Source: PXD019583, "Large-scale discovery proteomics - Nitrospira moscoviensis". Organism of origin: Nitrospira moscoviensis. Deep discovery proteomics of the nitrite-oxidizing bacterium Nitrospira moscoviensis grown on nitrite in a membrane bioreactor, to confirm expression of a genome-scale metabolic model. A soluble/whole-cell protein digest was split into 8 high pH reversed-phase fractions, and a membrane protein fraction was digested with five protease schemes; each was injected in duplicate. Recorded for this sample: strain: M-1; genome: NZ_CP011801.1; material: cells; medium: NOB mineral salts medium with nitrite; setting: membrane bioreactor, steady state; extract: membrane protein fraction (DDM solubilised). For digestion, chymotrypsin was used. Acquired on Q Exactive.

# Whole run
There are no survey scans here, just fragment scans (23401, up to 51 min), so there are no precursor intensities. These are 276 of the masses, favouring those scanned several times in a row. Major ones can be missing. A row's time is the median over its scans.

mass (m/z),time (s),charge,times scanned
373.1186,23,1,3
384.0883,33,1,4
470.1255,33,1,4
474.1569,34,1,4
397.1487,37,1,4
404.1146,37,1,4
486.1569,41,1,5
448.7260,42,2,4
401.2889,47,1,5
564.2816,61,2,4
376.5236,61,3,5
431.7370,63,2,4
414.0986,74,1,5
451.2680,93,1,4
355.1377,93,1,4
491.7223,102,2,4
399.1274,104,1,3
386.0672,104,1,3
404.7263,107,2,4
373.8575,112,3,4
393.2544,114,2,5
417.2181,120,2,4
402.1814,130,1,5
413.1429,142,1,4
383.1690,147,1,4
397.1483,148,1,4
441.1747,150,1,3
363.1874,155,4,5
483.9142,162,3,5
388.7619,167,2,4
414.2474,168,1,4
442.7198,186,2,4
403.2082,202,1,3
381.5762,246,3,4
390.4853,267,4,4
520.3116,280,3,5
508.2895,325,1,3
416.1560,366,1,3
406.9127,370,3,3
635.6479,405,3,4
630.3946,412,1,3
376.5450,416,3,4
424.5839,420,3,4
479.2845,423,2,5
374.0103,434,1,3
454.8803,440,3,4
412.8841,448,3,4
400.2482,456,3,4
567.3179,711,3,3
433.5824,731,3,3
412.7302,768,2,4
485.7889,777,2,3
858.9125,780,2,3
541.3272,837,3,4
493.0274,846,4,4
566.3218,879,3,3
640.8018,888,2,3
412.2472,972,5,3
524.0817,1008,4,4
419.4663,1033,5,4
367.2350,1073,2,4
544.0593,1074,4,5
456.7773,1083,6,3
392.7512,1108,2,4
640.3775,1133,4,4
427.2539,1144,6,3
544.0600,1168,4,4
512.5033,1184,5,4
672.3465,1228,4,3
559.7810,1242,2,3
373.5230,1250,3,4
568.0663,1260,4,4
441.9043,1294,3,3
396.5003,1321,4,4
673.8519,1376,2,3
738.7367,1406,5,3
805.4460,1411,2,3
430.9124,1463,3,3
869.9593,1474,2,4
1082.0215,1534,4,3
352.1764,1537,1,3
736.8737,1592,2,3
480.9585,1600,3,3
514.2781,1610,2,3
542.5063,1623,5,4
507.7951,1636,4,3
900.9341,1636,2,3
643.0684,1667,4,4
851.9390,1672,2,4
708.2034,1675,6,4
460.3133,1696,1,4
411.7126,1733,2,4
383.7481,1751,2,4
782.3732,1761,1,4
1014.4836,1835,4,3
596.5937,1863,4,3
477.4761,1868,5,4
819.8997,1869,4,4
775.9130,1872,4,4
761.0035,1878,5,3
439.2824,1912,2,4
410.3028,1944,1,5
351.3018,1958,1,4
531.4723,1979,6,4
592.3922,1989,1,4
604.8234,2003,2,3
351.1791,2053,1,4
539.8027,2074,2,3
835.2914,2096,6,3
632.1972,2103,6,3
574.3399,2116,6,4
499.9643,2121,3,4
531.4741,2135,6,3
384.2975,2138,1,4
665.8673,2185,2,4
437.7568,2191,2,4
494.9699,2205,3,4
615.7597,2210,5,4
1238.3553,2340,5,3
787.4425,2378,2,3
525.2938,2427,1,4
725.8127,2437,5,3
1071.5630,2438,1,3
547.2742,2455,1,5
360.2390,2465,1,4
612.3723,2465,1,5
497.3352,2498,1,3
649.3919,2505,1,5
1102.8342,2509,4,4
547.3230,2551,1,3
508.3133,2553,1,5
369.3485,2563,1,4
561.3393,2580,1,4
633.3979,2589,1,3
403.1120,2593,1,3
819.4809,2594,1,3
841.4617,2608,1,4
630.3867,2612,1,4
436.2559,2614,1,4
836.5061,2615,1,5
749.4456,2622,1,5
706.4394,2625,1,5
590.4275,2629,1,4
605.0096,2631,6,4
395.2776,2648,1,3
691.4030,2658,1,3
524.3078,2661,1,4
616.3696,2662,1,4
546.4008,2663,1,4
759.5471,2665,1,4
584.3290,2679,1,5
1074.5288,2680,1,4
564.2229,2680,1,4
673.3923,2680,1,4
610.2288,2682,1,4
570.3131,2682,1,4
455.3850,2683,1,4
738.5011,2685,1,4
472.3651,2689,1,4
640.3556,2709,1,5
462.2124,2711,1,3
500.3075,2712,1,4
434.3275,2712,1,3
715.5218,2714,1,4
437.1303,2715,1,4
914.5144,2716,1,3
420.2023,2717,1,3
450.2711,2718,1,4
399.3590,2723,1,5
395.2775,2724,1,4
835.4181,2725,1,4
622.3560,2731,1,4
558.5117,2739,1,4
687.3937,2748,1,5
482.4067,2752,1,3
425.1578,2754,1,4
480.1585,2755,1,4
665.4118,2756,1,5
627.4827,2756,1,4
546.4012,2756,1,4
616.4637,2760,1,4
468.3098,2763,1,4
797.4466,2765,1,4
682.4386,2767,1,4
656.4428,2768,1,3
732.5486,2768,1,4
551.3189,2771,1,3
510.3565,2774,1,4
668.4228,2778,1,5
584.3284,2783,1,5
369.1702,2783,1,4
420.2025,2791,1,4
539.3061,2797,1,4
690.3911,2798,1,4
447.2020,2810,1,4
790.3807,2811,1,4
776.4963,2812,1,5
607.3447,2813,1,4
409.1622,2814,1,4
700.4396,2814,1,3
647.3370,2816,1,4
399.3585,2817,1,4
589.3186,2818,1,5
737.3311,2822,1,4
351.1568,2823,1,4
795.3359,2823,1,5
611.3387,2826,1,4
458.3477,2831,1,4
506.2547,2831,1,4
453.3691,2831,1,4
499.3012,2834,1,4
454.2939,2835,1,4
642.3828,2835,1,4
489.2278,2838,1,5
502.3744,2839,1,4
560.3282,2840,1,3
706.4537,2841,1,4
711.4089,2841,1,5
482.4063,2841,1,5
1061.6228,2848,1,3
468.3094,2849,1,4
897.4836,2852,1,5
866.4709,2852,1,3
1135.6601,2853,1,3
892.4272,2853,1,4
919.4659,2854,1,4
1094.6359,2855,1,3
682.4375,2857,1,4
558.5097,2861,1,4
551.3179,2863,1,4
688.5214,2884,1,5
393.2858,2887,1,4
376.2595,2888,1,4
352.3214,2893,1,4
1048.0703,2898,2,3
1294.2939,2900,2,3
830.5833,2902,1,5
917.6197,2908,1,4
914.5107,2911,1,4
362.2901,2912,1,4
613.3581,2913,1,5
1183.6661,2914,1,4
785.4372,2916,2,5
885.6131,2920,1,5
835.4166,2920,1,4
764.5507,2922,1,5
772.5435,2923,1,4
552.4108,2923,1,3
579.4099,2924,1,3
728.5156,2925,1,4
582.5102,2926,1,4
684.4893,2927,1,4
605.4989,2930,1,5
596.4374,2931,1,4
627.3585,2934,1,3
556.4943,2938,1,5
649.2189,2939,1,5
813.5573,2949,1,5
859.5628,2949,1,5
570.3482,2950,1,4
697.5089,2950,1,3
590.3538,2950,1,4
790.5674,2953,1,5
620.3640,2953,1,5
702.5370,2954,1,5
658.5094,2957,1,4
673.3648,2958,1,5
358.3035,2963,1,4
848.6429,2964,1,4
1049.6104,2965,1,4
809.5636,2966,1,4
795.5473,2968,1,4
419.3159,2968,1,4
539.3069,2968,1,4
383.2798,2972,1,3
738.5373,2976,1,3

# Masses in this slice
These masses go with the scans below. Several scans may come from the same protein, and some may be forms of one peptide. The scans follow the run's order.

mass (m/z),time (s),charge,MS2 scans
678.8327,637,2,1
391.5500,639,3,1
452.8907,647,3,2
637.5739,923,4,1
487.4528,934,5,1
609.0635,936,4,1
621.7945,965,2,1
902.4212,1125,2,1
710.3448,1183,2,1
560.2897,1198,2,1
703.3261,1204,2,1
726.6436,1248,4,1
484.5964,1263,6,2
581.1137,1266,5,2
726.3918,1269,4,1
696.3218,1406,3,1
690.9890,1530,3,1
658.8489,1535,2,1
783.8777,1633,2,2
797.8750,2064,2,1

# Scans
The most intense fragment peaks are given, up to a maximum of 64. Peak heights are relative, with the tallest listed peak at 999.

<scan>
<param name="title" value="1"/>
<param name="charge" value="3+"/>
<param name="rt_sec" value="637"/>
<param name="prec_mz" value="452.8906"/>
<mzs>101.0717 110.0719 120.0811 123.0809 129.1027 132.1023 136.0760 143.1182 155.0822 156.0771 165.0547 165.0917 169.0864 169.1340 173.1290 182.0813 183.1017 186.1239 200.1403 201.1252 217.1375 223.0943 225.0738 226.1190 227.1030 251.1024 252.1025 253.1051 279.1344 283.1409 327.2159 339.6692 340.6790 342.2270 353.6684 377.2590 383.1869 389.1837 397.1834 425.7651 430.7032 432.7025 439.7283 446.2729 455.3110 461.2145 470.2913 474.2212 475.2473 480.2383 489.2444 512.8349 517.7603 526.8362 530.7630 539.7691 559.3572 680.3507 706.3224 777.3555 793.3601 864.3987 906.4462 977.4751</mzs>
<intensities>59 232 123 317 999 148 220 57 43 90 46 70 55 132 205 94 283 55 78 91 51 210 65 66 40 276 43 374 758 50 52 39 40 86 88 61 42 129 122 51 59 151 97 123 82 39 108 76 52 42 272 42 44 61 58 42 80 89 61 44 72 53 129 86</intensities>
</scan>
Likeliest peptide: ISHREGPEATPY, 99%
Source protein: Putative Nitrite oxidoreductase, alpha subunit (NITMOv2_4538, A0A0K2GJY5)
Annotation:
m/z 110.0719: imm. H
m/z 136.0760: imm. Y
m/z 173.1290: a(2)
m/z 182.0813: y(1)
m/z 201.1252: b(2)
m/z 279.1344: y(2)
m/z 340.6790: b(6)++
m/z 480.2383: b(9)-H2O++
m/z 489.2444: b(9)++
m/z 530.7630: b(10)-H2O++
m/z 539.7691: b(10)++
m/z 680.3507: b(6)
m/z 906.4462: b(8)
m/z 977.4751: b(9)

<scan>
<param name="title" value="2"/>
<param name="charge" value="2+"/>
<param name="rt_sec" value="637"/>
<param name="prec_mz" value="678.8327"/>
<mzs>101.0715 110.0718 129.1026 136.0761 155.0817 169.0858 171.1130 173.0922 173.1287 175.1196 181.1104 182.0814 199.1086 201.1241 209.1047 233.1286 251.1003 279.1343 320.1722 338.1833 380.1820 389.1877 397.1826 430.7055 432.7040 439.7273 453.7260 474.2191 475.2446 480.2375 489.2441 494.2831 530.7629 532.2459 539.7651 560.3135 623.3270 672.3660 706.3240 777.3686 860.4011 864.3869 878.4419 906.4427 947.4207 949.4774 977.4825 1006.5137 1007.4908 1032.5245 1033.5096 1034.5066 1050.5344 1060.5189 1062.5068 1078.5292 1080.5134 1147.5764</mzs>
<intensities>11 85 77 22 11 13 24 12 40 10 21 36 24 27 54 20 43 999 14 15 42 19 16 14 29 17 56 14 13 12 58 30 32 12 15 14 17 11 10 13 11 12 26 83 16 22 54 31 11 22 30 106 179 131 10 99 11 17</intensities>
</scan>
Same neutral mass as scan 1, in a different charge state and at about the same time. The peaks in common include scan 1's b(2), b(8), b(9), b(9)++, b(10)++, y(1) and y(2).
Likeliest peptide: ISHREGPEATPY, 99%
Source protein: Putative Nitrite oxidoreductase, alpha subunit (NITMOv2_4538, A0A0K2GJY5)
Annotation:
m/z 110.0718: imm. H
m/z 136.0761: imm. Y
m/z 155.0817: internal GP
m/z 171.1130: internal TP-CO
m/z 173.0922: internal AT
m/z 173.1287: a(2)
m/z 182.0814: y(1)
m/z 199.1086: internal TP
m/z 201.1241: b(2)
m/z 279.1343: y(2)
m/z 320.1722: b(3)-H2O
m/z 338.1833: b(3)
m/z 380.1820: y(3)
m/z 453.7260: b(8)++
m/z 480.2375: b(9)-H2O++
m/z 489.2441: b(9)++
m/z 494.2831: b(4)
m/z 530.7629: b(10)-H2O++
m/z 539.7651: b(10)++
m/z 623.3270: b(5)
m/z 906.4427: b(8)
m/z 977.4825: b(9)
m/z 1050.5344: a(10)
m/z 1060.5189: b(10)-H2O
m/z 1078.5292: b(10)

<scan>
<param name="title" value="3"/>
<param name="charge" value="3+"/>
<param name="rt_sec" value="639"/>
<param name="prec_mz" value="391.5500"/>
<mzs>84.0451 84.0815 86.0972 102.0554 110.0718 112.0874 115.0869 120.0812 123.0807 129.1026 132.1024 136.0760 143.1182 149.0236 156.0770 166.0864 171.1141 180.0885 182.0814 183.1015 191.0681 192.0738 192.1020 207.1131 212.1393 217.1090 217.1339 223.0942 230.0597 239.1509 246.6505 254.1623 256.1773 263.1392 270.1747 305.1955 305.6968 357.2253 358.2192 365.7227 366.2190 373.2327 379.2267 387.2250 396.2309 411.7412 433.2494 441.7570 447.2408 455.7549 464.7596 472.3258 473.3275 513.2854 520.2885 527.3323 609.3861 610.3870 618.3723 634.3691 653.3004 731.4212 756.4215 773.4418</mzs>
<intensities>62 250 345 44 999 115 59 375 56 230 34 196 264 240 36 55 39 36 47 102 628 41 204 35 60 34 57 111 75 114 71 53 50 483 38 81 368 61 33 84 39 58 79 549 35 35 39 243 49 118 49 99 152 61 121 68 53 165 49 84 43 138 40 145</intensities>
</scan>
Likeliest peptide: VRTYPRHPF, 99%
Source protein: Putative Nitrite oxidoreductase, alpha subunit (NITMOv2_4538, A0A0K2GJY5)
Annotation:
m/z 110.0718: imm. H
m/z 112.0874: imm. R-NH3
m/z 120.0812: imm. F
m/z 136.0760: imm. Y
m/z 166.0864: y(1)
m/z 239.1509: b(2)-NH3
m/z 256.1773: b(2)
m/z 263.1392: y(2)
m/z 357.2253: b(3)
m/z 387.2250: b(6)++
m/z 447.2408: b(7)-NH3++
m/z 455.7549: b(7)++
m/z 520.2885: b(4)
m/z 756.4215: b(6)-NH3
m/z 773.4418: b(6)

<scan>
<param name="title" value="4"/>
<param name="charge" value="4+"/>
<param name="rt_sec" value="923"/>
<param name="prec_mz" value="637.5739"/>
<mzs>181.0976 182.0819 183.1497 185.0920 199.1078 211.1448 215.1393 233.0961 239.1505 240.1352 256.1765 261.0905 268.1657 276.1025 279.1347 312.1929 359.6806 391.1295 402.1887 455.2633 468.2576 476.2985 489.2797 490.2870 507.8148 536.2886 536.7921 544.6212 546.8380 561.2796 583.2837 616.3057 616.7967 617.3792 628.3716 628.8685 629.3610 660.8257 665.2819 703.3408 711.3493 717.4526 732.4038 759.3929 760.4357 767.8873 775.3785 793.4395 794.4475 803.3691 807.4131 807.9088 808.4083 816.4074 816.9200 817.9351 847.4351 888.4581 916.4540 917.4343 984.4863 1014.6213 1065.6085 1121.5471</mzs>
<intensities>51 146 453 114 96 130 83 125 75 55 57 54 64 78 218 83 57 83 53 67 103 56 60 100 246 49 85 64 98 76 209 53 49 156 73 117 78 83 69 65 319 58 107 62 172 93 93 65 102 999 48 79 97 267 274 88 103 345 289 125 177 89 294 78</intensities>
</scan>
Likeliest peptide: VRPDDYGIPITAQHHDDKTVRN, 99%
Source protein: Putative Nitrite oxidoreductase, alpha subunit (NITMOv2_4538, A0A0K2GJY5)
Annotation:
m/z 183.1497: internal IP-CO
m/z 211.1448: internal IP
m/z 215.1393: internal IT
m/z 239.1505: b(2)-NH3
m/z 256.1765: b(2)
m/z 268.1657: internal GIP
m/z 312.1929: internal PIT
m/z 402.1887: b(7)++
m/z 468.2576: b(4)
m/z 489.2797: y(4)
m/z 544.6212: y(14)+++
m/z 561.2796: y(9)++
m/z 583.2837: b(5)
m/z 616.3057: y(10)-H2O++
m/z 616.7967: y(10)-NH3++
m/z 617.3792: y(5)
m/z 660.8257: y(11)++
m/z 711.3493: y(12)++
m/z 732.4038: y(6)
m/z 767.8873: y(13)++
m/z 775.3785: a(7)
m/z 803.3691: b(7)
m/z 807.4131: y(14)-H2O++
m/z 807.9088: y(14)-NH3++
m/z 808.4083: y(14)-NH3++ isotope
m/z 847.4351: y(7)
m/z 888.4581: a(8)
m/z 916.4540: b(8)
m/z 984.4863: y(8)
m/z 1121.5471: y(9)

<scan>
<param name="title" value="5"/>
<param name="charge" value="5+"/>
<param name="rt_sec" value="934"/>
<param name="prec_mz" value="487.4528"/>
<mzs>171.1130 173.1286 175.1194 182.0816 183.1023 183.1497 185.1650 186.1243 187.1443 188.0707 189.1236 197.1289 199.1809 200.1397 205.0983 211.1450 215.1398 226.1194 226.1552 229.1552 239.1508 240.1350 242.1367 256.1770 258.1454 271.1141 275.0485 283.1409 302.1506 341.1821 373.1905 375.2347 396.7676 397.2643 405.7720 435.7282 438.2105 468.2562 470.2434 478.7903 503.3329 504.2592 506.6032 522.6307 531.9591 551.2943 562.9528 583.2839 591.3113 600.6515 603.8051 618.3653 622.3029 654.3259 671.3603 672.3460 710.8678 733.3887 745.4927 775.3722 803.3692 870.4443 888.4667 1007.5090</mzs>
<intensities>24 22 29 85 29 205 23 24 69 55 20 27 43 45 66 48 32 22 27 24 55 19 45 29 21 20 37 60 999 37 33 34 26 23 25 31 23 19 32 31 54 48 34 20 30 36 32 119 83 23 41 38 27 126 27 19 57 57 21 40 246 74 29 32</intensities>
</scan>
Relative to scan 4, the neutral mass is about 114.04 Da lighter. Recurring here: that scan's b(2), b(4), b(5) and b(7). Shifted by that mass: scan 4's y(4) to 375.2347 (y(3) here), y(5) to 503.3329 (y(4) here), y(6) to 618.3653 (y(5) here), y(7) to 733.3887 (y(6) here), y(8) to 870.4443 (y(7) here).
Likeliest peptide: VRPDDYGIPITAQHHDDKTVR, 99%
Source protein: Putative Nitrite oxidoreductase, alpha subunit (NITMOv2_4538, A0A0K2GJY5)
Annotation:
m/z 175.1194: y(1)
m/z 226.1194: b(4)-NH3++
m/z 239.1508: b(2)-NH3
m/z 256.1770: b(2)
m/z 283.1409: b(5)-H2O++
m/z 375.2347: y(3)
m/z 435.7282: y(7)++
m/z 438.2105: internal TAQH
m/z 468.2562: b(4)
m/z 503.3329: y(4)
m/z 504.2592: y(8)++
m/z 506.6032: y(13)+++
m/z 583.2839: b(5)
m/z 603.8051: y(10)++
m/z 618.3653: y(5)
m/z 654.3259: y(11)++
m/z 710.8678: y(12)++
m/z 733.3887: y(6)
m/z 775.3722: a(7)
m/z 803.3692: b(7)
m/z 870.4443: y(7)
m/z 1007.5090: y(8)

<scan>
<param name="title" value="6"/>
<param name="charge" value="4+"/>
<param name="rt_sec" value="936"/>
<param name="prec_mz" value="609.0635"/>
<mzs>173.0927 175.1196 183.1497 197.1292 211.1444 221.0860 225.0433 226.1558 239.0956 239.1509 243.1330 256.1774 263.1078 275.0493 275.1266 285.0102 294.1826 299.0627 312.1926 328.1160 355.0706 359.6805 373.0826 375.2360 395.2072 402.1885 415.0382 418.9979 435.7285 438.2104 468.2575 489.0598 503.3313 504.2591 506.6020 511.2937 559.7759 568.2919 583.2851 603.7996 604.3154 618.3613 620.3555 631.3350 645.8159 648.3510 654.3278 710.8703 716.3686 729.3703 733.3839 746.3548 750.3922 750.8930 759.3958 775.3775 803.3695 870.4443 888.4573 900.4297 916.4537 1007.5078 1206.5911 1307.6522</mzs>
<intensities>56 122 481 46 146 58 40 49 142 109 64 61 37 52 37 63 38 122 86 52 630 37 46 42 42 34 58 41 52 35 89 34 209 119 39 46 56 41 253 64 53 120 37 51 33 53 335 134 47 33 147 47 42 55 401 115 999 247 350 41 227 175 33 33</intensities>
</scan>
The same neutral mass as scan 5, at another charge and at about the same time. Shared peaks include scan 5's y(7), y(7)++, y(8), y(8)++, y(10)++, y(11)++, y(12)++ and y(13)+++.
Likeliest peptide: VRPDDYGIPITAQHHDDKTVR, 99%
Source protein: Putative Nitrite oxidoreductase, alpha subunit (NITMOv2_4538, A0A0K2GJY5)
Annotation:
m/z 173.0927: internal TA
m/z 175.1196: y(1)
m/z 183.1497: internal IP-CO
m/z 211.1444: internal IP
m/z 239.1509: b(2)-NH3
m/z 256.1774: b(2)
m/z 275.1266: internal HH
m/z 294.1826: internal PIT-H2O
m/z 312.1926: internal PIT
m/z 328.1160: internal PDD
m/z 375.2360: y(3)
m/z 402.1885: b(7)++
m/z 435.7285: y(7)++
m/z 438.2104: internal TAQH
m/z 468.2575: b(4)
m/z 503.3313: y(4)
m/z 504.2591: y(8)++
m/z 506.6020: y(13)+++
m/z 559.7759: y(9)-NH3++
m/z 583.2851: b(5)
m/z 603.7996: y(10)++
m/z 618.3613: y(5)
m/z 645.8159: y(11)-NH3++
m/z 648.3510: internal PITAQH
m/z 654.3278: y(11)++
m/z 710.8703: y(12)++
m/z 733.3839: y(6)
m/z 746.3548: b(6)
m/z 750.3922: y(13)-H2O++
m/z 750.8930: y(13)-H2O++ isotope
m/z 759.3958: y(13)++
m/z 775.3775: a(7)
m/z 803.3695: b(7)
m/z 870.4443: y(7)
m/z 888.4573: a(8)
m/z 916.4537: b(8)
m/z 1007.5078: y(8)
m/z 1206.5911: y(10)
m/z 1307.6522: y(11)

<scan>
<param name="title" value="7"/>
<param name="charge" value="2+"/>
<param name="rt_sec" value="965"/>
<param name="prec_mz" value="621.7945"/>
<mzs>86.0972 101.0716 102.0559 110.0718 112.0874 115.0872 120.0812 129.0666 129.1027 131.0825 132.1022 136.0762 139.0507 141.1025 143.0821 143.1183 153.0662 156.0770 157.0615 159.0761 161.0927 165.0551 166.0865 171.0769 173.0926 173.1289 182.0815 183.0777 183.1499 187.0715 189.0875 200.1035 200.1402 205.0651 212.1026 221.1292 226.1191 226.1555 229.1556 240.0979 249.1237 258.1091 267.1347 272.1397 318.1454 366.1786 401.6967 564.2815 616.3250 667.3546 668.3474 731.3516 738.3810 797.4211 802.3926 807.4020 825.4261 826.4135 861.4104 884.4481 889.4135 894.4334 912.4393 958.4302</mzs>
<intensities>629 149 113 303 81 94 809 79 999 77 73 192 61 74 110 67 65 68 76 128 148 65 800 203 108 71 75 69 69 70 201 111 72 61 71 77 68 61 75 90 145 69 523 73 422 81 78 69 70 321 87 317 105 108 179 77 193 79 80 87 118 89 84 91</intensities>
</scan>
Likeliest peptide: AQRM(ox)LDASSTF, 99%
Source protein: Putative Nitrite oxidoreductase, alpha subunit (NITMOv2_4538, A0A0K2GJY5)
Annotation:
m/z 86.0972: imm. L/I
m/z 101.0716: imm. Q
m/z 112.0874: imm. R-NH3
m/z 120.0812: imm. F
m/z 166.0865: y(1)
m/z 183.0777: b(2)-NH3
m/z 200.1035: b(2)
m/z 249.1237: y(2)-H2O
m/z 267.1347: y(2)
m/z 366.1786: b(6)++
m/z 401.6967: b(7)++
m/z 616.3250: b(5)
m/z 667.3546: b(6)-CH4SO
m/z 731.3516: b(6)
m/z 802.3926: b(7)
m/z 825.4261: b(8)-CH4SO
m/z 889.4135: b(8)

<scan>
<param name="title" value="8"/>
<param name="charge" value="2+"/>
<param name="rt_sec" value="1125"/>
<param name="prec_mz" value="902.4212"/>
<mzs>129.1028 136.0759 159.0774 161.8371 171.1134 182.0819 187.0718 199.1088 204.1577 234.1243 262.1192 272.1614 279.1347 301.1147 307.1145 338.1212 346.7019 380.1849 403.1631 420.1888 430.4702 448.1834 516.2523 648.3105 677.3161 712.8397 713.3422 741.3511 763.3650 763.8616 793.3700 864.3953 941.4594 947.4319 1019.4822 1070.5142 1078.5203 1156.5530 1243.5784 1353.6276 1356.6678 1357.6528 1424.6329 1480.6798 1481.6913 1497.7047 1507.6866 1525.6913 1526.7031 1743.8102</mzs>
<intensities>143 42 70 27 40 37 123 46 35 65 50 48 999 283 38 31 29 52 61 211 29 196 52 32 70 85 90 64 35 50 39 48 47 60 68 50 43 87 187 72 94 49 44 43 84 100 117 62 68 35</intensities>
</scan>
Relative to scan 2, this peptide measures about 447.18 Da heavier. Recurring here: scan 2's y(1), y(2) and y(3). Moved by the same mass: scan 2's b(2) to 648.3105 (b(6) here), b(4) to 941.4594 (b(8) here), b(5) to 1070.5142 (b(9) here), b(8) to 1353.6276 (b(12) here), b(9) to 1424.6329 (b(13) here).
Likeliest peptide: GENFISHREGPEATPY, 99%
Source protein: Putative Nitrite oxidoreductase, alpha subunit (NITMOv2_4538, A0A0K2GJY5)
Annotation:
m/z 136.0759: imm. Y
m/z 159.0774: a(2)
m/z 171.1134: internal TP-CO
m/z 182.0819: y(1)
m/z 187.0718: b(2)
m/z 199.1088: internal TP
m/z 234.1243: internal NF-CO
m/z 262.1192: internal NF
m/z 279.1347: y(2)
m/z 301.1147: b(3)
m/z 380.1849: y(3)
m/z 420.1888: a(4)
m/z 448.1834: b(4)
m/z 648.3105: b(6)
m/z 677.3161: y(6)
m/z 712.8397: b(13)++
m/z 713.3422: b(13)++ isotope
m/z 763.3650: b(14)++
m/z 763.8616: b(14)++ isotope
m/z 941.4594: b(8)
m/z 1019.4822: y(9)
m/z 1070.5142: b(9)
m/z 1156.5530: y(10)
m/z 1243.5784: y(11)
m/z 1353.6276: b(12)
m/z 1356.6678: y(12)
m/z 1424.6329: b(13)
m/z 1497.7047: a(14)
m/z 1507.6866: b(14)-H2O
m/z 1525.6913: b(14)
m/z 1526.7031: b(14) isotope

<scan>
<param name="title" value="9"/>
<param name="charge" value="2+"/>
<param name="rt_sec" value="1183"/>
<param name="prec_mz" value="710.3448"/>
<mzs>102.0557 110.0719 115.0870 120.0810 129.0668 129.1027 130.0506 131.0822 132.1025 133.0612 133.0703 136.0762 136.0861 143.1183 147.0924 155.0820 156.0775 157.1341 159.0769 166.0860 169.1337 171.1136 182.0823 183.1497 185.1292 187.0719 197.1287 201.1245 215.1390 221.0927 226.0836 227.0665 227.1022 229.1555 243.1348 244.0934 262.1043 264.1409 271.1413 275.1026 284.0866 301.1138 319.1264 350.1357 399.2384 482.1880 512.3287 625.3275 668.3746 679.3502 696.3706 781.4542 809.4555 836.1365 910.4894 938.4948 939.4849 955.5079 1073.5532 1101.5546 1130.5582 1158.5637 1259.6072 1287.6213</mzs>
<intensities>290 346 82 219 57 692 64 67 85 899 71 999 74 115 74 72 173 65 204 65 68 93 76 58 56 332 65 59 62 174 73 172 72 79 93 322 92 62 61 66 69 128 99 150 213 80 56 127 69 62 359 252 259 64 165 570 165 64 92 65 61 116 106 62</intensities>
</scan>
Likeliest peptide: RIEPEAIEYGEN, 99%
Source protein: Putative Nitrite oxidoreductase, alpha subunit (NITMOv2_4538, A0A0K2GJY5)
Annotation:
m/z 102.0557: imm. E
m/z 133.0612: y(1)
m/z 136.0762: imm. Y
m/z 157.1341: internal AI-CO
m/z 159.0769: internal GE-CO
m/z 185.1292: internal AI
m/z 187.0719: internal GE
m/z 215.1390: internal IE-CO
m/z 221.0927: internal YG
m/z 227.1022: internal EP
m/z 243.1348: internal IE
m/z 244.0934: y(2)-H2O
m/z 262.1043: y(2)
m/z 301.1138: y(3)-H2O
m/z 319.1264: y(3)
m/z 350.1357: internal EYG
m/z 399.2384: b(3)
m/z 482.1880: y(4)
m/z 625.3275: b(5)
m/z 668.3746: a(6)
m/z 679.3502: b(6)-NH3
m/z 696.3706: b(6)
m/z 781.4542: a(7)
m/z 809.4555: b(7)
m/z 938.4948: b(8)
m/z 1101.5546: b(9)
m/z 1158.5637: b(10)
m/z 1287.6213: b(11)

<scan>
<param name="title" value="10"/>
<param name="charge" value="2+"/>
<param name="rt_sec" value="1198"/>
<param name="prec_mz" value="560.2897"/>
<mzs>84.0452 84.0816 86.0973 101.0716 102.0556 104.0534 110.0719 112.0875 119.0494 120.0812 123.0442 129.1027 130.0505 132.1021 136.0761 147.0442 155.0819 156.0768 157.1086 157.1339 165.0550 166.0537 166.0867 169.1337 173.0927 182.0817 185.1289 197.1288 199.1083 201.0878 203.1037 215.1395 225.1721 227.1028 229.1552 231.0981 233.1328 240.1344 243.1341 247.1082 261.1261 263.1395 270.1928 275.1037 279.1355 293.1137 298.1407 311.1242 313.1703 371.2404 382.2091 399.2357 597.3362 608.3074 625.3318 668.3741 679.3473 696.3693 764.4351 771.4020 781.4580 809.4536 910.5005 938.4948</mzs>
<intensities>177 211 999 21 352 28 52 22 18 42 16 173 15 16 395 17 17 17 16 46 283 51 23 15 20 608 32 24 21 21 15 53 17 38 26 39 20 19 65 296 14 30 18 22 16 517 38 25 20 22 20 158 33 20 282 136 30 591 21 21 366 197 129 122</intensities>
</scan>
Against scan 9, the neutral mass is about 300.11 Da lighter. Shared peaks include scan 9's b(3), b(5), b(6), b(7) and b(8). Moved by the same mass: scan 9's y(4) to 182.0817 (y(1) here).
Likeliest peptide: RIEPEAIEY, 99%
Source protein: Putative Nitrite oxidoreductase, alpha subunit (NITMOv2_4538, A0A0K2GJY5)
Annotation:
m/z 84.0452: imm. E-H2O
m/z 86.0973: imm. L/I
m/z 102.0556: imm. E
m/z 112.0875: imm. R-NH3
m/z 136.0761: imm. Y
m/z 157.1339: internal AI-CO
m/z 173.0927: internal EA-CO
m/z 182.0817: y(1)
m/z 185.1289: internal AI
m/z 199.1083: internal EP-CO
m/z 201.0878: internal EA
m/z 215.1395: internal IE-CO
m/z 227.1028: internal EP
m/z 240.1344: b(4)-NH3++
m/z 243.1341: internal IE
m/z 270.1928: b(2)
m/z 293.1137: y(2)-H2O
m/z 298.1407: internal PEA
m/z 311.1242: y(2)
m/z 313.1703: b(5)++
m/z 371.2404: a(3)
m/z 382.2091: b(3)-NH3
m/z 399.2357: b(3)
m/z 597.3362: a(5)
m/z 608.3074: b(5)-NH3
m/z 625.3318: b(5)
m/z 668.3741: a(6)
m/z 679.3473: b(6)-NH3
m/z 696.3693: b(6)
m/z 781.4580: a(7)
m/z 809.4536: b(7)
m/z 910.5005: a(8)
m/z 938.4948: b(8)

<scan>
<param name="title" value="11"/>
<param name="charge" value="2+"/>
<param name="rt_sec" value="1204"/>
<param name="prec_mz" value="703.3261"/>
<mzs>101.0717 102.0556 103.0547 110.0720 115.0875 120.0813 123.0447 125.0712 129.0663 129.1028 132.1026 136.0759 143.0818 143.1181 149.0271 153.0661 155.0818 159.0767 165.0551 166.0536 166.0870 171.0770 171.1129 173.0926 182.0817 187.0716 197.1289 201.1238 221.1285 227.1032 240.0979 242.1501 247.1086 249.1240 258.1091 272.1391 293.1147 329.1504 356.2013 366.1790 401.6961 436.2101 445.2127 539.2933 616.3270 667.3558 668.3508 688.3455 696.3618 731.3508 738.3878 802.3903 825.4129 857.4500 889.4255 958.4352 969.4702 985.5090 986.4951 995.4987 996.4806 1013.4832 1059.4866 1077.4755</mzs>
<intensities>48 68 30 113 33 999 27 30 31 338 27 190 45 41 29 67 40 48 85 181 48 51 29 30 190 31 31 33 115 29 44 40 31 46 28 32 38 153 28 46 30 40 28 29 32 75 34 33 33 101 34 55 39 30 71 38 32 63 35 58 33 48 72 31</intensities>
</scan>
Compared with scan 7, the neutral mass is about 163.06 Da heavier. Recurring here: that scan's b(5), b(6), b(6)++, b(7), b(7)++ and b(8). Shifted by that mass: scan 7's y(1) to 329.1504 (y(2) here).
Likeliest peptide: AQRM(ox)LDASSTFY, 99%
Source protein: Putative Nitrite oxidoreductase, alpha subunit (NITMOv2_4538, A0A0K2GJY5)
Annotation:
m/z 101.0717: imm. Q
m/z 120.0813: imm. F
m/z 136.0759: imm. Y
m/z 159.0767: internal AS
m/z 182.0817: y(1)
m/z 187.0716: internal DA
m/z 221.1285: internal TF-CO
m/z 249.1240: internal TF
m/z 329.1504: y(2)
m/z 356.2013: b(3)
m/z 366.1790: b(6)++
m/z 401.6961: b(7)++
m/z 436.2101: b(8)-H2O++
m/z 445.2127: b(8)++
m/z 616.3270: b(5)
m/z 667.3558: b(6)-CH4SO
m/z 731.3508: b(6)
m/z 738.3878: b(7)-CH4SO
m/z 802.3903: b(7)
m/z 889.4255: b(8)
m/z 958.4352: b(9)-H2O
m/z 1059.4866: b(10)-H2O

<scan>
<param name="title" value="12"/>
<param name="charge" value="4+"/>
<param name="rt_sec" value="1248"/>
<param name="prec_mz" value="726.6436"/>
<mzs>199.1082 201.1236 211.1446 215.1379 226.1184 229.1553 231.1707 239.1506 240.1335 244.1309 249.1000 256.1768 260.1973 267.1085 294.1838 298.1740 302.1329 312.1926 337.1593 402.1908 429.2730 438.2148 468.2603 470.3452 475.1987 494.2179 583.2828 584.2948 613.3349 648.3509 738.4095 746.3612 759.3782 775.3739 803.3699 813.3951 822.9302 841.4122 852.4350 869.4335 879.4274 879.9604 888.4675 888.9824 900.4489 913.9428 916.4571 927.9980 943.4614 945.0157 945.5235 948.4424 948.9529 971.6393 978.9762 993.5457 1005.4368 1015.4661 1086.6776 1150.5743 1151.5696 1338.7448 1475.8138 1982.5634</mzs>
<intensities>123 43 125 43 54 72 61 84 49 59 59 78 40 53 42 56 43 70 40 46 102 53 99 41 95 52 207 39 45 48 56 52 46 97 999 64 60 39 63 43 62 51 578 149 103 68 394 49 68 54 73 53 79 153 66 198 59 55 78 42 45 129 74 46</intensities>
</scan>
Likeliest peptide: VRPDDYGIPITAQHHDDKTVRNIKL via the M+2 peak, 99%
Source protein: Putative Nitrite oxidoreductase, alpha subunit (NITMOv2_4538, A0A0K2GJY5)
Annotation:
m/z 201.1236: internal TV
m/z 211.1446: internal IP
m/z 215.1379: internal IT
m/z 226.1184: b(4)-NH3++
m/z 239.1506: b(2)-NH3
m/z 244.1309: internal DK
m/z 256.1768: b(2)
m/z 260.1973: y(2)
m/z 294.1838: internal PIT-H2O
m/z 312.1926: internal PIT
m/z 402.1908: b(7)++
m/z 468.2603: b(4)
m/z 583.2828: b(5)
m/z 648.3509: internal PITAQH
m/z 738.4095: y(12)++
m/z 746.3612: b(6)
m/z 775.3739: a(7)
m/z 803.3699: b(7)
m/z 879.9604: y(15)-NH3++
m/z 888.4675: y(15)++
m/z 916.4571: b(8)
m/z 945.0157: y(16)++
m/z 945.5235: y(16)++ isotope
m/z 971.6393: y(8)
m/z 993.5457: y(17)++
m/z 1086.6776: y(9)
m/z 1338.7448: y(11)
m/z 1475.8138: y(12)

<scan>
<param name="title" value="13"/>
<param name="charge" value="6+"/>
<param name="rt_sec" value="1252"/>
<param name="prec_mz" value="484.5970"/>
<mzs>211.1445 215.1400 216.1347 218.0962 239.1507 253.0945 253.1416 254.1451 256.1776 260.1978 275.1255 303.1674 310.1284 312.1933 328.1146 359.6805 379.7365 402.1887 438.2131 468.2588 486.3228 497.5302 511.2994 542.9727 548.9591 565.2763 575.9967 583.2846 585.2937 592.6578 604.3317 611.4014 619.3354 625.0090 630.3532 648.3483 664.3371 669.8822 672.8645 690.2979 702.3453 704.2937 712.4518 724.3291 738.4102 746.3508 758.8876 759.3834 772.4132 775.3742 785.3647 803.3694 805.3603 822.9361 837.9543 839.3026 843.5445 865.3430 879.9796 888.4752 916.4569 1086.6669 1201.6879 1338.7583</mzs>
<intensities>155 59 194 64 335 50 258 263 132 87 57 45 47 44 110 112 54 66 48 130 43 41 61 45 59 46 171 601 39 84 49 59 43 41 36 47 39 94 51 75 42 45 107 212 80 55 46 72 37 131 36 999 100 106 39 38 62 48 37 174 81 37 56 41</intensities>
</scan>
Likeliest peptide: VRPDDYGIPITAQHHDDKTVRNIKL via the M+1 peak, 99%
Source protein: Putative Nitrite oxidoreductase, alpha subunit (NITMOv2_4538, A0A0K2GJY5)
Annotation:
m/z 211.1445: internal IP
m/z 215.1400: internal IT
m/z 239.1507: b(2)-NH3
m/z 253.0945: internal HD
m/z 256.1776: b(2)
m/z 260.1978: y(2)
m/z 275.1255: internal HH
m/z 312.1933: internal PIT
m/z 328.1146: internal PDD
m/z 402.1887: b(7)++
m/z 438.2131: internal TAQH
m/z 468.2588: b(4)
m/z 486.3228: y(8)++
m/z 565.2763: b(5)-H2O
m/z 583.2846: b(5)
m/z 592.6578: y(15)+++
m/z 630.3532: y(16)+++
m/z 648.3483: internal PITAQH
m/z 669.8822: y(11)++
m/z 738.4102: y(12)++
m/z 746.3508: b(6)
m/z 775.3742: a(7)
m/z 785.3647: b(7)-H2O
m/z 803.3694: b(7)
m/z 837.9543: y(14)++
m/z 843.5445: y(7)
m/z 888.4752: y(15)++
m/z 916.4569: b(8)
m/z 1086.6669: y(9)
m/z 1201.6879: y(10)
m/z 1338.7583: y(11)

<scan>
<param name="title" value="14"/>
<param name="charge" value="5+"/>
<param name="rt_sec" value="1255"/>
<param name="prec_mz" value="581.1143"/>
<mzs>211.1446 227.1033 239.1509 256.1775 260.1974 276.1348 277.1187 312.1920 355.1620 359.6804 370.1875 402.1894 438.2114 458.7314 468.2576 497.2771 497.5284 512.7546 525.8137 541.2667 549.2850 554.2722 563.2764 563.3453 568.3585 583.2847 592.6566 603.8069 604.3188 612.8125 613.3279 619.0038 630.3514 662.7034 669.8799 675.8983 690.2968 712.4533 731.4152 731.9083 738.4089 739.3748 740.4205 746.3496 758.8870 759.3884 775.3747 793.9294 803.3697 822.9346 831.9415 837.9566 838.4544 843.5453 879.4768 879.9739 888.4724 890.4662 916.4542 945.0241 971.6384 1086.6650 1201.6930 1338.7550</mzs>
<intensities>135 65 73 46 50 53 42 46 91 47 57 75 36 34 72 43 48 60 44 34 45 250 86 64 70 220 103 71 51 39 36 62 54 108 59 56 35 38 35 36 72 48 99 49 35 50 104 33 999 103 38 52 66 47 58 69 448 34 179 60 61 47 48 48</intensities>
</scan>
Against scan 4, the neutral mass is about 354.27 Da heavier. The peaks in common include scan 4's b(2), b(4), b(5), b(7), b(7)++ and b(8). Moved by the same mass: that scan's y(4) to 843.5453 (y(7) here), y(5) to 971.6384 (y(8) here), y(6) to 1086.6650 (y(9) here), y(7) to 1201.6930 (y(10) here), y(8) to 1338.7550 (y(11) here).
Likeliest peptide: VRPDDYGIPITAQHHDDKTVRNIKL, 99%
Source protein: Putative Nitrite oxidoreductase, alpha subunit (NITMOv2_4538, A0A0K2GJY5)
Annotation:
m/z 211.1446: internal IP
m/z 239.1509: b(2)-NH3
m/z 256.1775: b(2)
m/z 260.1974: y(2)
m/z 312.1920: internal PIT
m/z 402.1894: b(7)++
m/z 438.2114: internal TAQH
m/z 458.7314: b(8)++
m/z 468.2576: b(4)
m/z 583.2847: b(5)
m/z 592.6566: y(15)+++
m/z 630.3514: y(16)+++
m/z 662.7034: y(17)+++
m/z 669.8799: y(11)++
m/z 738.4089: y(12)++
m/z 746.3496: b(6)
m/z 775.3747: a(7)
m/z 793.9294: y(13)-NH3++
m/z 803.3697: b(7)
m/z 837.9566: y(14)++
m/z 838.4544: y(14)++ isotope
m/z 843.5453: y(7)
m/z 879.4768: y(15)-H2O++
m/z 879.9739: y(15)-NH3++
m/z 916.4542: b(8)
m/z 945.0241: y(16)++
m/z 971.6384: y(8)
m/z 1086.6650: y(9)
m/z 1201.6930: y(10)
m/z 1338.7550: y(11)

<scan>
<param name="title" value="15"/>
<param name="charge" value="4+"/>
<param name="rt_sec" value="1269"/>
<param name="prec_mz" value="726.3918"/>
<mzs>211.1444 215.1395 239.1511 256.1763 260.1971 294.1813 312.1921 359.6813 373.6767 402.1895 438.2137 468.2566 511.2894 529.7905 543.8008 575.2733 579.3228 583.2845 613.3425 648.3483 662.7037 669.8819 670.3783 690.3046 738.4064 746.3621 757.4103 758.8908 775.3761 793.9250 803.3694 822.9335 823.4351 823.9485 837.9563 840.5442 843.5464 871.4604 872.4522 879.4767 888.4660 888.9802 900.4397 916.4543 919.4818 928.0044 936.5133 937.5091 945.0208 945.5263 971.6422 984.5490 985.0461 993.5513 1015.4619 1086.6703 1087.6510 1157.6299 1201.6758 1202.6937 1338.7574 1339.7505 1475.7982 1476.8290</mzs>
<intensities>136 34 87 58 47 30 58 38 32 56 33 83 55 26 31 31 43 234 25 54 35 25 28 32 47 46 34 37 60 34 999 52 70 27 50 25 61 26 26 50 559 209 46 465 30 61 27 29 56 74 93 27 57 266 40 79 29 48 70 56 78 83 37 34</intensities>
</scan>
Likeliest peptide: VRPDDYGIPITAQHHDDKTVRNIKL via the M+1 peak, 99%
Source protein: Putative Nitrite oxidoreductase, alpha subunit (NITMOv2_4538, A0A0K2GJY5)
Annotation:
m/z 211.1444: internal IP
m/z 215.1395: internal IT
m/z 239.1511: b(2)-NH3
m/z 256.1763: b(2)
m/z 260.1971: y(2)
m/z 294.1813: internal PIT-H2O
m/z 312.1921: internal PIT
m/z 373.6767: b(6)++
m/z 402.1895: b(7)++
m/z 438.2137: internal TAQH
m/z 468.2566: b(4)
m/z 511.2894: internal PITAQ
m/z 583.2845: b(5)
m/z 648.3483: internal PITAQH
m/z 662.7037: y(17)+++
m/z 669.8819: y(11)++
m/z 670.3783: y(11)++ isotope
m/z 738.4064: y(12)++
m/z 775.3761: a(7)
m/z 793.9250: y(13)-NH3++
m/z 803.3694: b(7)
m/z 837.9563: y(14)++
m/z 843.5464: y(7)
m/z 879.4767: y(15)-H2O++
m/z 888.4660: y(15)++
m/z 916.4543: b(8)
m/z 936.5133: y(16)-NH3++
m/z 945.0208: y(16)++
m/z 945.5263: y(16)++ isotope
m/z 971.6422: y(8)
m/z 984.5490: y(17)-H2O++
m/z 985.0461: y(17)-NH3++
m/z 993.5513: y(17)++
m/z 1086.6703: y(9)
m/z 1201.6758: y(10)
m/z 1338.7574: y(11)
m/z 1339.7505: y(11) isotope
m/z 1475.7982: y(12)

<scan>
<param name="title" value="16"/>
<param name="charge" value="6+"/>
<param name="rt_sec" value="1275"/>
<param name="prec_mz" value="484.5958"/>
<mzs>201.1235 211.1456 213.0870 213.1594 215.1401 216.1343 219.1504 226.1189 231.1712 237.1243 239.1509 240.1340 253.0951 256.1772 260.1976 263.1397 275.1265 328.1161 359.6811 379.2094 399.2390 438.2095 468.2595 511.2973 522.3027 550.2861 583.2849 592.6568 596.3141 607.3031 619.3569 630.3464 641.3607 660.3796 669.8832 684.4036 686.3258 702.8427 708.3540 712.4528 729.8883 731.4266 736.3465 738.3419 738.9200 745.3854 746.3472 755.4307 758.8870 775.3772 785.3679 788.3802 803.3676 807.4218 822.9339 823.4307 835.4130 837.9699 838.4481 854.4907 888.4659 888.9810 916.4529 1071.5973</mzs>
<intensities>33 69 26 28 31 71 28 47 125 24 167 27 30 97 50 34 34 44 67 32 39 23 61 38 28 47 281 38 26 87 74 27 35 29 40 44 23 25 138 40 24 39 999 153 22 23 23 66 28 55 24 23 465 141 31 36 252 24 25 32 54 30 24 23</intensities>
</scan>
Likeliest peptide: VRPDDYGIPITAQHHDDKTVRNIKL via the M+1 peak, 80%; or VRPDDYGIPITAQ(deam)HHDDKTVRNIKL, 5%; or another sequence or form, 15%
Source protein: Putative Nitrite oxidoreductase, alpha subunit (NITMOv2_4538, A0A0K2GJY5)
Annotation (top candidate):
m/z 226.1189: b(4)-NH3++
m/z 239.1509: b(2)-NH3
m/z 256.1772: b(2)
m/z 260.1976: y(2)
m/z 328.1161: internal PDD
m/z 438.2095: internal TAQH
m/z 468.2595: b(4)
m/z 583.2849: b(5)
m/z 592.6568: y(15)+++
m/z 630.3464: y(16)+++
m/z 669.8832: y(11)++
m/z 729.8883: y(12)-NH3++
m/z 746.3472: b(6)
m/z 775.3772: a(7)
m/z 785.3679: b(7)-H2O
m/z 803.3676: b(7)
m/z 916.4529: b(8)

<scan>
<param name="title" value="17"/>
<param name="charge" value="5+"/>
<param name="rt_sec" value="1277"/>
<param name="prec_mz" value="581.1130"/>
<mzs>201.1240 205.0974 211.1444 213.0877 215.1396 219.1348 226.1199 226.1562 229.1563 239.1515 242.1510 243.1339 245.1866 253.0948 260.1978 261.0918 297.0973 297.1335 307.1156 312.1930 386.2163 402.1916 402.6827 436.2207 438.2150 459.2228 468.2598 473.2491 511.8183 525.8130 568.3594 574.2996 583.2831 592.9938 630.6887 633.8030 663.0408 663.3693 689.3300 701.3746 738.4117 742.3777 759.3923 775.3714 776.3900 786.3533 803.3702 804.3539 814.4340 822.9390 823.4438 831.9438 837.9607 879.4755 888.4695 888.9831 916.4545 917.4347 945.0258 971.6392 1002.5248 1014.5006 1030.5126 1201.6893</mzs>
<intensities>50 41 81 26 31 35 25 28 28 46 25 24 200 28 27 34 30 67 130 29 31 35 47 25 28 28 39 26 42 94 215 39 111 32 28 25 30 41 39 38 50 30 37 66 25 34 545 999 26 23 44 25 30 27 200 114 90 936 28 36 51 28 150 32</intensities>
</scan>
The same precursor as scan 14 and at about the same time. The peaks in common include that scan's b(7)++, b(8), y(2), y(8), y(10), y(12)++, y(14)++ and y(16)++.
Likeliest peptide: VRPDDYGIPITAQHHDDKTVRNIKL, 90%
Source protein: Putative Nitrite oxidoreductase, alpha subunit (NITMOv2_4538, A0A0K2GJY5)
Annotation:
m/z 226.1199: b(4)-NH3++
m/z 239.1515: b(2)-NH3
m/z 260.1978: y(2)
m/z 312.1930: internal PIT
m/z 402.1916: b(7)++
m/z 468.2598: b(4)
m/z 583.2831: b(5)
m/z 738.4117: y(12)++
m/z 775.3714: a(7)
m/z 786.3533: b(7)-NH3
m/z 803.3702: b(7)
m/z 837.9607: y(14)++
m/z 879.4755: y(15)-H2O++
m/z 888.4695: y(15)++
m/z 916.4545: b(8)
m/z 945.0258: y(16)++
m/z 971.6392: y(8)
m/z 1201.6893: y(10)

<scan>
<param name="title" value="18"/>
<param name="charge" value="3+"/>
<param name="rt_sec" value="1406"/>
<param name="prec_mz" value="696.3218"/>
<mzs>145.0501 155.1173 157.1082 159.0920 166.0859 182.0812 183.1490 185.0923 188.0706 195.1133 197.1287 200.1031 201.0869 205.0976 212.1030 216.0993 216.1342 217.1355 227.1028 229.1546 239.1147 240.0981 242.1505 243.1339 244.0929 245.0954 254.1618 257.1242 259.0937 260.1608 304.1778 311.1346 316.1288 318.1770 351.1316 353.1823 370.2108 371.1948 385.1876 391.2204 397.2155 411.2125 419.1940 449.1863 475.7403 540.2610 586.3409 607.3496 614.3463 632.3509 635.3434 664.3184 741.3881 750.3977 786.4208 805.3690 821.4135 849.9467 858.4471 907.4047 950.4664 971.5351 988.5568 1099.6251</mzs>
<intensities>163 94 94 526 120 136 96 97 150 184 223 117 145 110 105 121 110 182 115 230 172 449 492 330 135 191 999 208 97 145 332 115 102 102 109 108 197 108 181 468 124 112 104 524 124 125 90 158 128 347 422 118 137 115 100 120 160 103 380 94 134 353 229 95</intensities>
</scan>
Likeliest peptide: PRHPFWEETNESKPM(ox)W, 99%
Source protein: Putative Nitrite oxidoreductase, alpha subunit (NITMOv2_4538, A0A0K2GJY5)
Annotation:
m/z 159.0920: imm. W
m/z 205.0976: y(1)
m/z 254.1618: b(2)
m/z 318.1770: b(5)++
m/z 385.1876: y(3)-CH4SO
m/z 391.2204: b(3)
m/z 411.2125: b(6)++
m/z 449.1863: y(3)
m/z 475.7403: b(7)++
m/z 540.2610: b(8)++
m/z 607.3496: a(5)
m/z 635.3434: b(5)
m/z 664.3184: y(5)
m/z 821.4135: b(6)
m/z 907.4047: y(7)
m/z 950.4664: b(7)

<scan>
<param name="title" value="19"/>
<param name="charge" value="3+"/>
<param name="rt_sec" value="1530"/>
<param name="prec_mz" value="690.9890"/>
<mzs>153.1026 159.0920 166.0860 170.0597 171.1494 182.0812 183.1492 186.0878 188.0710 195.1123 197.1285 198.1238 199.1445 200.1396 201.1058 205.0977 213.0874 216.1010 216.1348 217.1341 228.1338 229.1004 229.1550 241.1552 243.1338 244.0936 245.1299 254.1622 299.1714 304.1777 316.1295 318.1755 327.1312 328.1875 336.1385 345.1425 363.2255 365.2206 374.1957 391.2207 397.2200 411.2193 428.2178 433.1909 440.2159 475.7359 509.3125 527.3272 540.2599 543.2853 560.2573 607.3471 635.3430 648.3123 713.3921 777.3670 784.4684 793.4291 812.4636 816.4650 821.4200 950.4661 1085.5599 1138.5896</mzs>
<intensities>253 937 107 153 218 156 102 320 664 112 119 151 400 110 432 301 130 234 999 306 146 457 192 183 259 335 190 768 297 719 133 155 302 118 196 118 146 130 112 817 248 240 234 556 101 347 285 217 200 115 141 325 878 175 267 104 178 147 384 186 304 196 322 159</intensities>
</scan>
Against scan 18, the neutral mass is about 16.00 Da lighter. Recurring here: that scan's b(5), b(5)++, b(6), b(6)++, b(7), b(7)++, b(8)++ and y(1). Shifted by that mass: scan 18's y(3) to 433.1909.
Likeliest peptide: PRHPFWEETNESKPMW, 99%
Source protein: Putative Nitrite oxidoreductase, alpha subunit (NITMOv2_4538, A0A0K2GJY5)
Annotation:
m/z 159.0920: imm. W
m/z 205.0977: y(1)
m/z 254.1622: b(2)
m/z 318.1755: b(5)++
m/z 327.1312: internal ETN-H2O
m/z 336.1385: y(2)
m/z 345.1425: internal ETN
m/z 363.2255: a(3)
m/z 374.1957: b(3)-NH3
m/z 391.2207: b(3)
m/z 411.2193: b(6)++
m/z 433.1909: y(3)
m/z 475.7359: b(7)++
m/z 540.2599: b(8)++
m/z 607.3471: a(5)
m/z 635.3430: b(5)
m/z 777.3670: y(6)
m/z 793.4291: a(6)
m/z 821.4200: b(6)
m/z 950.4661: b(7)

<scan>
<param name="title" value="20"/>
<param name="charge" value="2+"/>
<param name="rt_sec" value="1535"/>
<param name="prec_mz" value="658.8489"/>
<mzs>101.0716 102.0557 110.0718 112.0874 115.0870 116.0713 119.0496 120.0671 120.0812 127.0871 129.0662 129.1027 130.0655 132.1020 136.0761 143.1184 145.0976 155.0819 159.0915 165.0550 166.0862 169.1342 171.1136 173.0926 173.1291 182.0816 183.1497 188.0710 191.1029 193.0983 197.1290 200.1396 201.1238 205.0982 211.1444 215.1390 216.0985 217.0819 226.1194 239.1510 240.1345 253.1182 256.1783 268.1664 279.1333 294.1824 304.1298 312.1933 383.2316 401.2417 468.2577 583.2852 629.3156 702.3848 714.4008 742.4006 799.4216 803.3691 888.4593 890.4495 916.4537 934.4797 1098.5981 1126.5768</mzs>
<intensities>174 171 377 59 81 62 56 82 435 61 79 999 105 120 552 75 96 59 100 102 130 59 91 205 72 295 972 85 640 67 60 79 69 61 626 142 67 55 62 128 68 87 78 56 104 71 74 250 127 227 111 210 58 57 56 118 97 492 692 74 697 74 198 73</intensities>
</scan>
Against scan 6, this peptide measures about 1116.54 Da lighter. Recurring here: that scan's b(2), b(4), b(5), b(7) and b(8).
Likeliest peptide: VRPDDYGIPITA, 99%
Source protein: Putative Nitrite oxidoreductase, alpha subunit (NITMOv2_4538, A0A0K2GJY5)
Annotation:
m/z 112.0874: imm. R-NH3
m/z 136.0761: imm. Y
m/z 173.0926: y(2)-H2O
m/z 191.1029: y(2)
m/z 239.1510: b(2)-NH3
m/z 256.1783: b(2)
m/z 268.1664: internal GIP
m/z 294.1824: internal PIT-H2O
m/z 312.1933: internal PIT
m/z 383.2316: y(4)-H2O
m/z 401.2417: y(4)
m/z 468.2577: b(4)
m/z 583.2852: b(5)
m/z 803.3691: b(7)
m/z 888.4593: a(8)
m/z 916.4537: b(8)

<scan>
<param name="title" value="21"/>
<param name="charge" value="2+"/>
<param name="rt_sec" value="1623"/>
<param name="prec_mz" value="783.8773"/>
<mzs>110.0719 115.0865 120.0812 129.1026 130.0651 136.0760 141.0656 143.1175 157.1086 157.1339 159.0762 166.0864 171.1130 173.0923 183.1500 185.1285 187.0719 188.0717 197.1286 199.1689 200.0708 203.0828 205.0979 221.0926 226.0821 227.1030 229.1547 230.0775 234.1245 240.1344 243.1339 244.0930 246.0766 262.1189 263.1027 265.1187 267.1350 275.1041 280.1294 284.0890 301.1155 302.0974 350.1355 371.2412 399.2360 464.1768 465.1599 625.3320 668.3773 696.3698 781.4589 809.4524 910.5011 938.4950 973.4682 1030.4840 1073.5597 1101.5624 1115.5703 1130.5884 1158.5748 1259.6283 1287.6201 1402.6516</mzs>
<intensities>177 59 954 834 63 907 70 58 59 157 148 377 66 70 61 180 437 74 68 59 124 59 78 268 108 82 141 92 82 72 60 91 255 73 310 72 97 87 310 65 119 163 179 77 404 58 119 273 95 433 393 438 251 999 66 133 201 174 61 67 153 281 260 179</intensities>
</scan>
Against scan 9, this peptide measures about 147.07 Da heavier. The peaks in common include scan 9's b(3), b(5), b(6), b(7), b(8), b(9), b(10) and b(11). Shifted by that mass: that scan's y(1) to 280.1294 (y(2) here).
Likeliest peptide: RIEPEAIEYGENF, 99%
Source protein: Putative Nitrite oxidoreductase, alpha subunit (NITMOv2_4538, A0A0K2GJY5)
Annotation:
m/z 120.0812: imm. F
m/z 136.0760: imm. Y
m/z 157.1339: internal AI-CO
m/z 159.0762: internal GE-CO
m/z 166.0864: y(1)
m/z 185.1285: internal AI
m/z 187.0719: internal GE
m/z 221.0926: internal YG
m/z 226.0821: internal EN-H2O
m/z 227.1030: internal EP
m/z 243.1339: internal IE
m/z 244.0930: internal EN
m/z 262.1189: y(2)-H2O
m/z 263.1027: y(2)-NH3
m/z 280.1294: y(2)
m/z 301.1155: internal GEN
m/z 350.1355: internal EYG
m/z 371.2412: a(3)
m/z 399.2360: b(3)
m/z 464.1768: internal YGEN
m/z 625.3320: b(5)
m/z 668.3773: a(6)
m/z 696.3698: b(6)
m/z 781.4589: a(7)
m/z 809.4524: b(7)
m/z 910.5011: a(8)
m/z 938.4950: b(8)
m/z 1073.5597: a(9)
m/z 1101.5624: b(9)
m/z 1130.5884: a(10)
m/z 1158.5748: b(10)
m/z 1259.6283: a(11)
m/z 1287.6201: b(11)

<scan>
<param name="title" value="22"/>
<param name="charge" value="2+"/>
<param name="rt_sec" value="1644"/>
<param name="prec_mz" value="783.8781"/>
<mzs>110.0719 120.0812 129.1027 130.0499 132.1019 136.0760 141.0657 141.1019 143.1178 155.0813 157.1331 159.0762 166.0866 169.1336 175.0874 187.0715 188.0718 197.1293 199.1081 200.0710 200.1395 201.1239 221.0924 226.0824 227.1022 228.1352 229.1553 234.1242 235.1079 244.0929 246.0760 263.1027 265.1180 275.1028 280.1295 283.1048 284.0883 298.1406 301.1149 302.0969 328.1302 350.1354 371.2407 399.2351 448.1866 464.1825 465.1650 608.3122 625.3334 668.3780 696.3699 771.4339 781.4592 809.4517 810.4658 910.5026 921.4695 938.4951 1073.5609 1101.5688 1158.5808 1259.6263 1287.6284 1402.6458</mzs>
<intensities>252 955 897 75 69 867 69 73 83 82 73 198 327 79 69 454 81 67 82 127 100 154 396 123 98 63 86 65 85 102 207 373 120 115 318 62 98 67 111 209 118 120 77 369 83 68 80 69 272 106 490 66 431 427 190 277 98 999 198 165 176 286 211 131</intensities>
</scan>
The same precursor as scan 21 and at about the same time. Shared peaks include that scan's b(6), b(7), b(8), b(9), b(10), b(11), y(1) and y(2).
Likeliest peptide: RIEPEAIEYGENF, 99%
Source protein: Putative Nitrite oxidoreductase, alpha subunit (NITMOv2_4538, A0A0K2GJY5)
Annotation:
m/z 120.0812: imm. F
m/z 136.0760: imm. Y
m/z 159.0762: internal GE-CO
m/z 166.0866: y(1)
m/z 187.0715: internal GE
m/z 199.1081: internal EP-CO
m/z 221.0924: internal YG
m/z 226.0824: internal EN-H2O
m/z 227.1022: internal EP
m/z 244.0929: internal EN
m/z 263.1027: y(2)-NH3
m/z 280.1295: y(2)
m/z 283.1048: internal GEN-H2O
m/z 298.1406: internal PEA
m/z 301.1149: internal GEN
m/z 350.1354: internal EYG
m/z 371.2407: a(3)
m/z 399.2351: b(3)
m/z 448.1866: y(4)-H2O
m/z 608.3122: b(5)-NH3
m/z 625.3334: b(5)
m/z 668.3780: a(6)
m/z 696.3699: b(6)
m/z 781.4592: a(7)
m/z 809.4517: b(7)
m/z 910.5026: a(8)
m/z 921.4695: b(8)-NH3
m/z 938.4951: b(8)
m/z 1073.5609: a(9)
m/z 1101.5688: b(9)
m/z 1158.5808: b(10)
m/z 1259.6263: a(11)
m/z 1287.6284: b(11)

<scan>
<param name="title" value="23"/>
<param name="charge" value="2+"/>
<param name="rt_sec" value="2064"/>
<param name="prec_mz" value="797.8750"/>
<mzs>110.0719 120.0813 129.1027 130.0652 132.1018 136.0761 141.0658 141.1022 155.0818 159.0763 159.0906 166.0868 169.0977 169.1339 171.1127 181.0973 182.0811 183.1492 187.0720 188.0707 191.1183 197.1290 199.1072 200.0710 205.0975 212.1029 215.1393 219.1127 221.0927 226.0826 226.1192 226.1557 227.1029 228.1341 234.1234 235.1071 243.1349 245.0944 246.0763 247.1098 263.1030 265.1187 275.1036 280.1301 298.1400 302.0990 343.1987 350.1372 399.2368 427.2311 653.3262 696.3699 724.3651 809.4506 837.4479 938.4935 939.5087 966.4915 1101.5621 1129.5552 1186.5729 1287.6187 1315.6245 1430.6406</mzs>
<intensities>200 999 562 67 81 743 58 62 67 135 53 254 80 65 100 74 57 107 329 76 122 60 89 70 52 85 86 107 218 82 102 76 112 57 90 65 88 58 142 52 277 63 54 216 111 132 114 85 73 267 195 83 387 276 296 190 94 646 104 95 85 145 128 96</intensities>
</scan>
Relative to scan 22, this peptide measures about 27.99 Da heavier. Shared peaks include that scan's y(1) and y(2). Shifted by that mass: scan 22's b(3) to 427.2311, b(5) to 653.3262, b(6) to 724.3651, b(7) to 837.4479, b(8) to 966.4915.
Likeliest peptide: (fo)-RIEPEAIEYGENF, 85%; or another sequence or form, 15%
Source protein: Putative Nitrite oxidoreductase, alpha subunit (NITMOv2_4538, A0A0K2GJY5)
Annotation:
m/z 120.0813: imm. F
m/z 136.0761: imm. Y
m/z 159.0763: internal GE-CO
m/z 166.0868: y(1)
m/z 187.0720: internal GE
m/z 199.1072: internal EP-CO
m/z 215.1393: internal IE-CO
m/z 221.0927: internal YG
m/z 227.1029: internal EP
m/z 243.1349: internal IE
m/z 263.1030: y(2)-NH3
m/z 280.1301: y(2)
m/z 298.1400: internal PEA
m/z 350.1372: internal EYG
m/z 399.2368: a(3)
m/z 427.2311: b(3)
m/z 653.3262: b(5)
m/z 696.3699: a(6)
m/z 724.3651: b(6)
m/z 809.4506: a(7)
m/z 837.4479: b(7)
m/z 938.4935: a(8)
m/z 966.4915: b(8)
m/z 1101.5621: a(9)
m/z 1129.5552: b(9)
m/z 1186.5729: b(10)
m/z 1287.6187: a(11)
m/z 1315.6245: b(11)

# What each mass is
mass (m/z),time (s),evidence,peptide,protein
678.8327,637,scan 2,ISHREGPEATPY,"Putative Nitrite oxidoreductase, alpha subunit (A0A0K2GJY5)"
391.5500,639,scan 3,VRTYPRHPF,"Putative Nitrite oxidoreductase, alpha subunit (A0A0K2GJY5)"
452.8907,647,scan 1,ISHREGPEATPY,"Putative Nitrite oxidoreductase, alpha subunit (A0A0K2GJY5)"
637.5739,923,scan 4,VRPDDYGIPITAQHHDDKTVRN,"Putative Nitrite oxidoreductase, alpha subunit (A0A0K2GJY5)"
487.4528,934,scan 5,VRPDDYGIPITAQHHDDKTVR,"Putative Nitrite oxidoreductase, alpha subunit (A0A0K2GJY5)"
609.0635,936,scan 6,VRPDDYGIPITAQHHDDKTVR,"Putative Nitrite oxidoreductase, alpha subunit (A0A0K2GJY5)"
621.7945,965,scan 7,AQRM(ox)LDASSTF,"Putative Nitrite oxidoreductase, alpha subunit (A0A0K2GJY5)"
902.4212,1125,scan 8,GENFISHREGPEATPY,"Putative Nitrite oxidoreductase, alpha subunit (A0A0K2GJY5)"
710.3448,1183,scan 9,RIEPEAIEYGEN,"Putative Nitrite oxidoreductase, alpha subunit (A0A0K2GJY5)"
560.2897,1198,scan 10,RIEPEAIEY,"Putative Nitrite oxidoreductase, alpha subunit (A0A0K2GJY5)"
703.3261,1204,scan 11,AQRM(ox)LDASSTFY,"Putative Nitrite oxidoreductase, alpha subunit (A0A0K2GJY5)"
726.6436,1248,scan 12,VRPDDYGIPITAQHHDDKTVRNIKL via the M+2 peak,"Putative Nitrite oxidoreductase, alpha subunit (A0A0K2GJY5)"
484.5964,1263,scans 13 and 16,VRPDDYGIPITAQHHDDKTVRNIKL via the M+1 peak,"Putative Nitrite oxidoreductase, alpha subunit (A0A0K2GJY5)"
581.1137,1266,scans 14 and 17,VRPDDYGIPITAQHHDDKTVRNIKL,"Putative Nitrite oxidoreductase, alpha subunit (A0A0K2GJY5)"
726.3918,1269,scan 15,VRPDDYGIPITAQHHDDKTVRNIKL via the M+1 peak,"Putative Nitrite oxidoreductase, alpha subunit (A0A0K2GJY5)"
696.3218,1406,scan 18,PRHPFWEETNESKPM(ox)W,"Putative Nitrite oxidoreductase, alpha subunit (A0A0K2GJY5)"
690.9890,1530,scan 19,PRHPFWEETNESKPMW,"Putative Nitrite oxidoreductase, alpha subunit (A0A0K2GJY5)"
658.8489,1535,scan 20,VRPDDYGIPITA,"Putative Nitrite oxidoreductase, alpha subunit (A0A0K2GJY5)"
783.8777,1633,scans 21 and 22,RIEPEAIEYGENF,"Putative Nitrite oxidoreductase, alpha subunit (A0A0K2GJY5)"
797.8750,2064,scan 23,(fo)-RIEPEAIEYGENF,"Putative Nitrite oxidoreductase, alpha subunit (A0A0K2GJY5)"

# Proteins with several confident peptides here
- Scans 1, 2, 3, 4, 5, 6, 7, 8, 9, 10, 11, 12, 13, 14, 15, 16, 17, 18, 19, 20, 21, 22 and 23: 13 peptides of Putative Nitrite oxidoreductase, alpha subunit (NITMOv2_4538, A0A0K2GJY5). These scans cover residues 770-781, 799-818, 828-852 and 864-888 of its 1145 residues.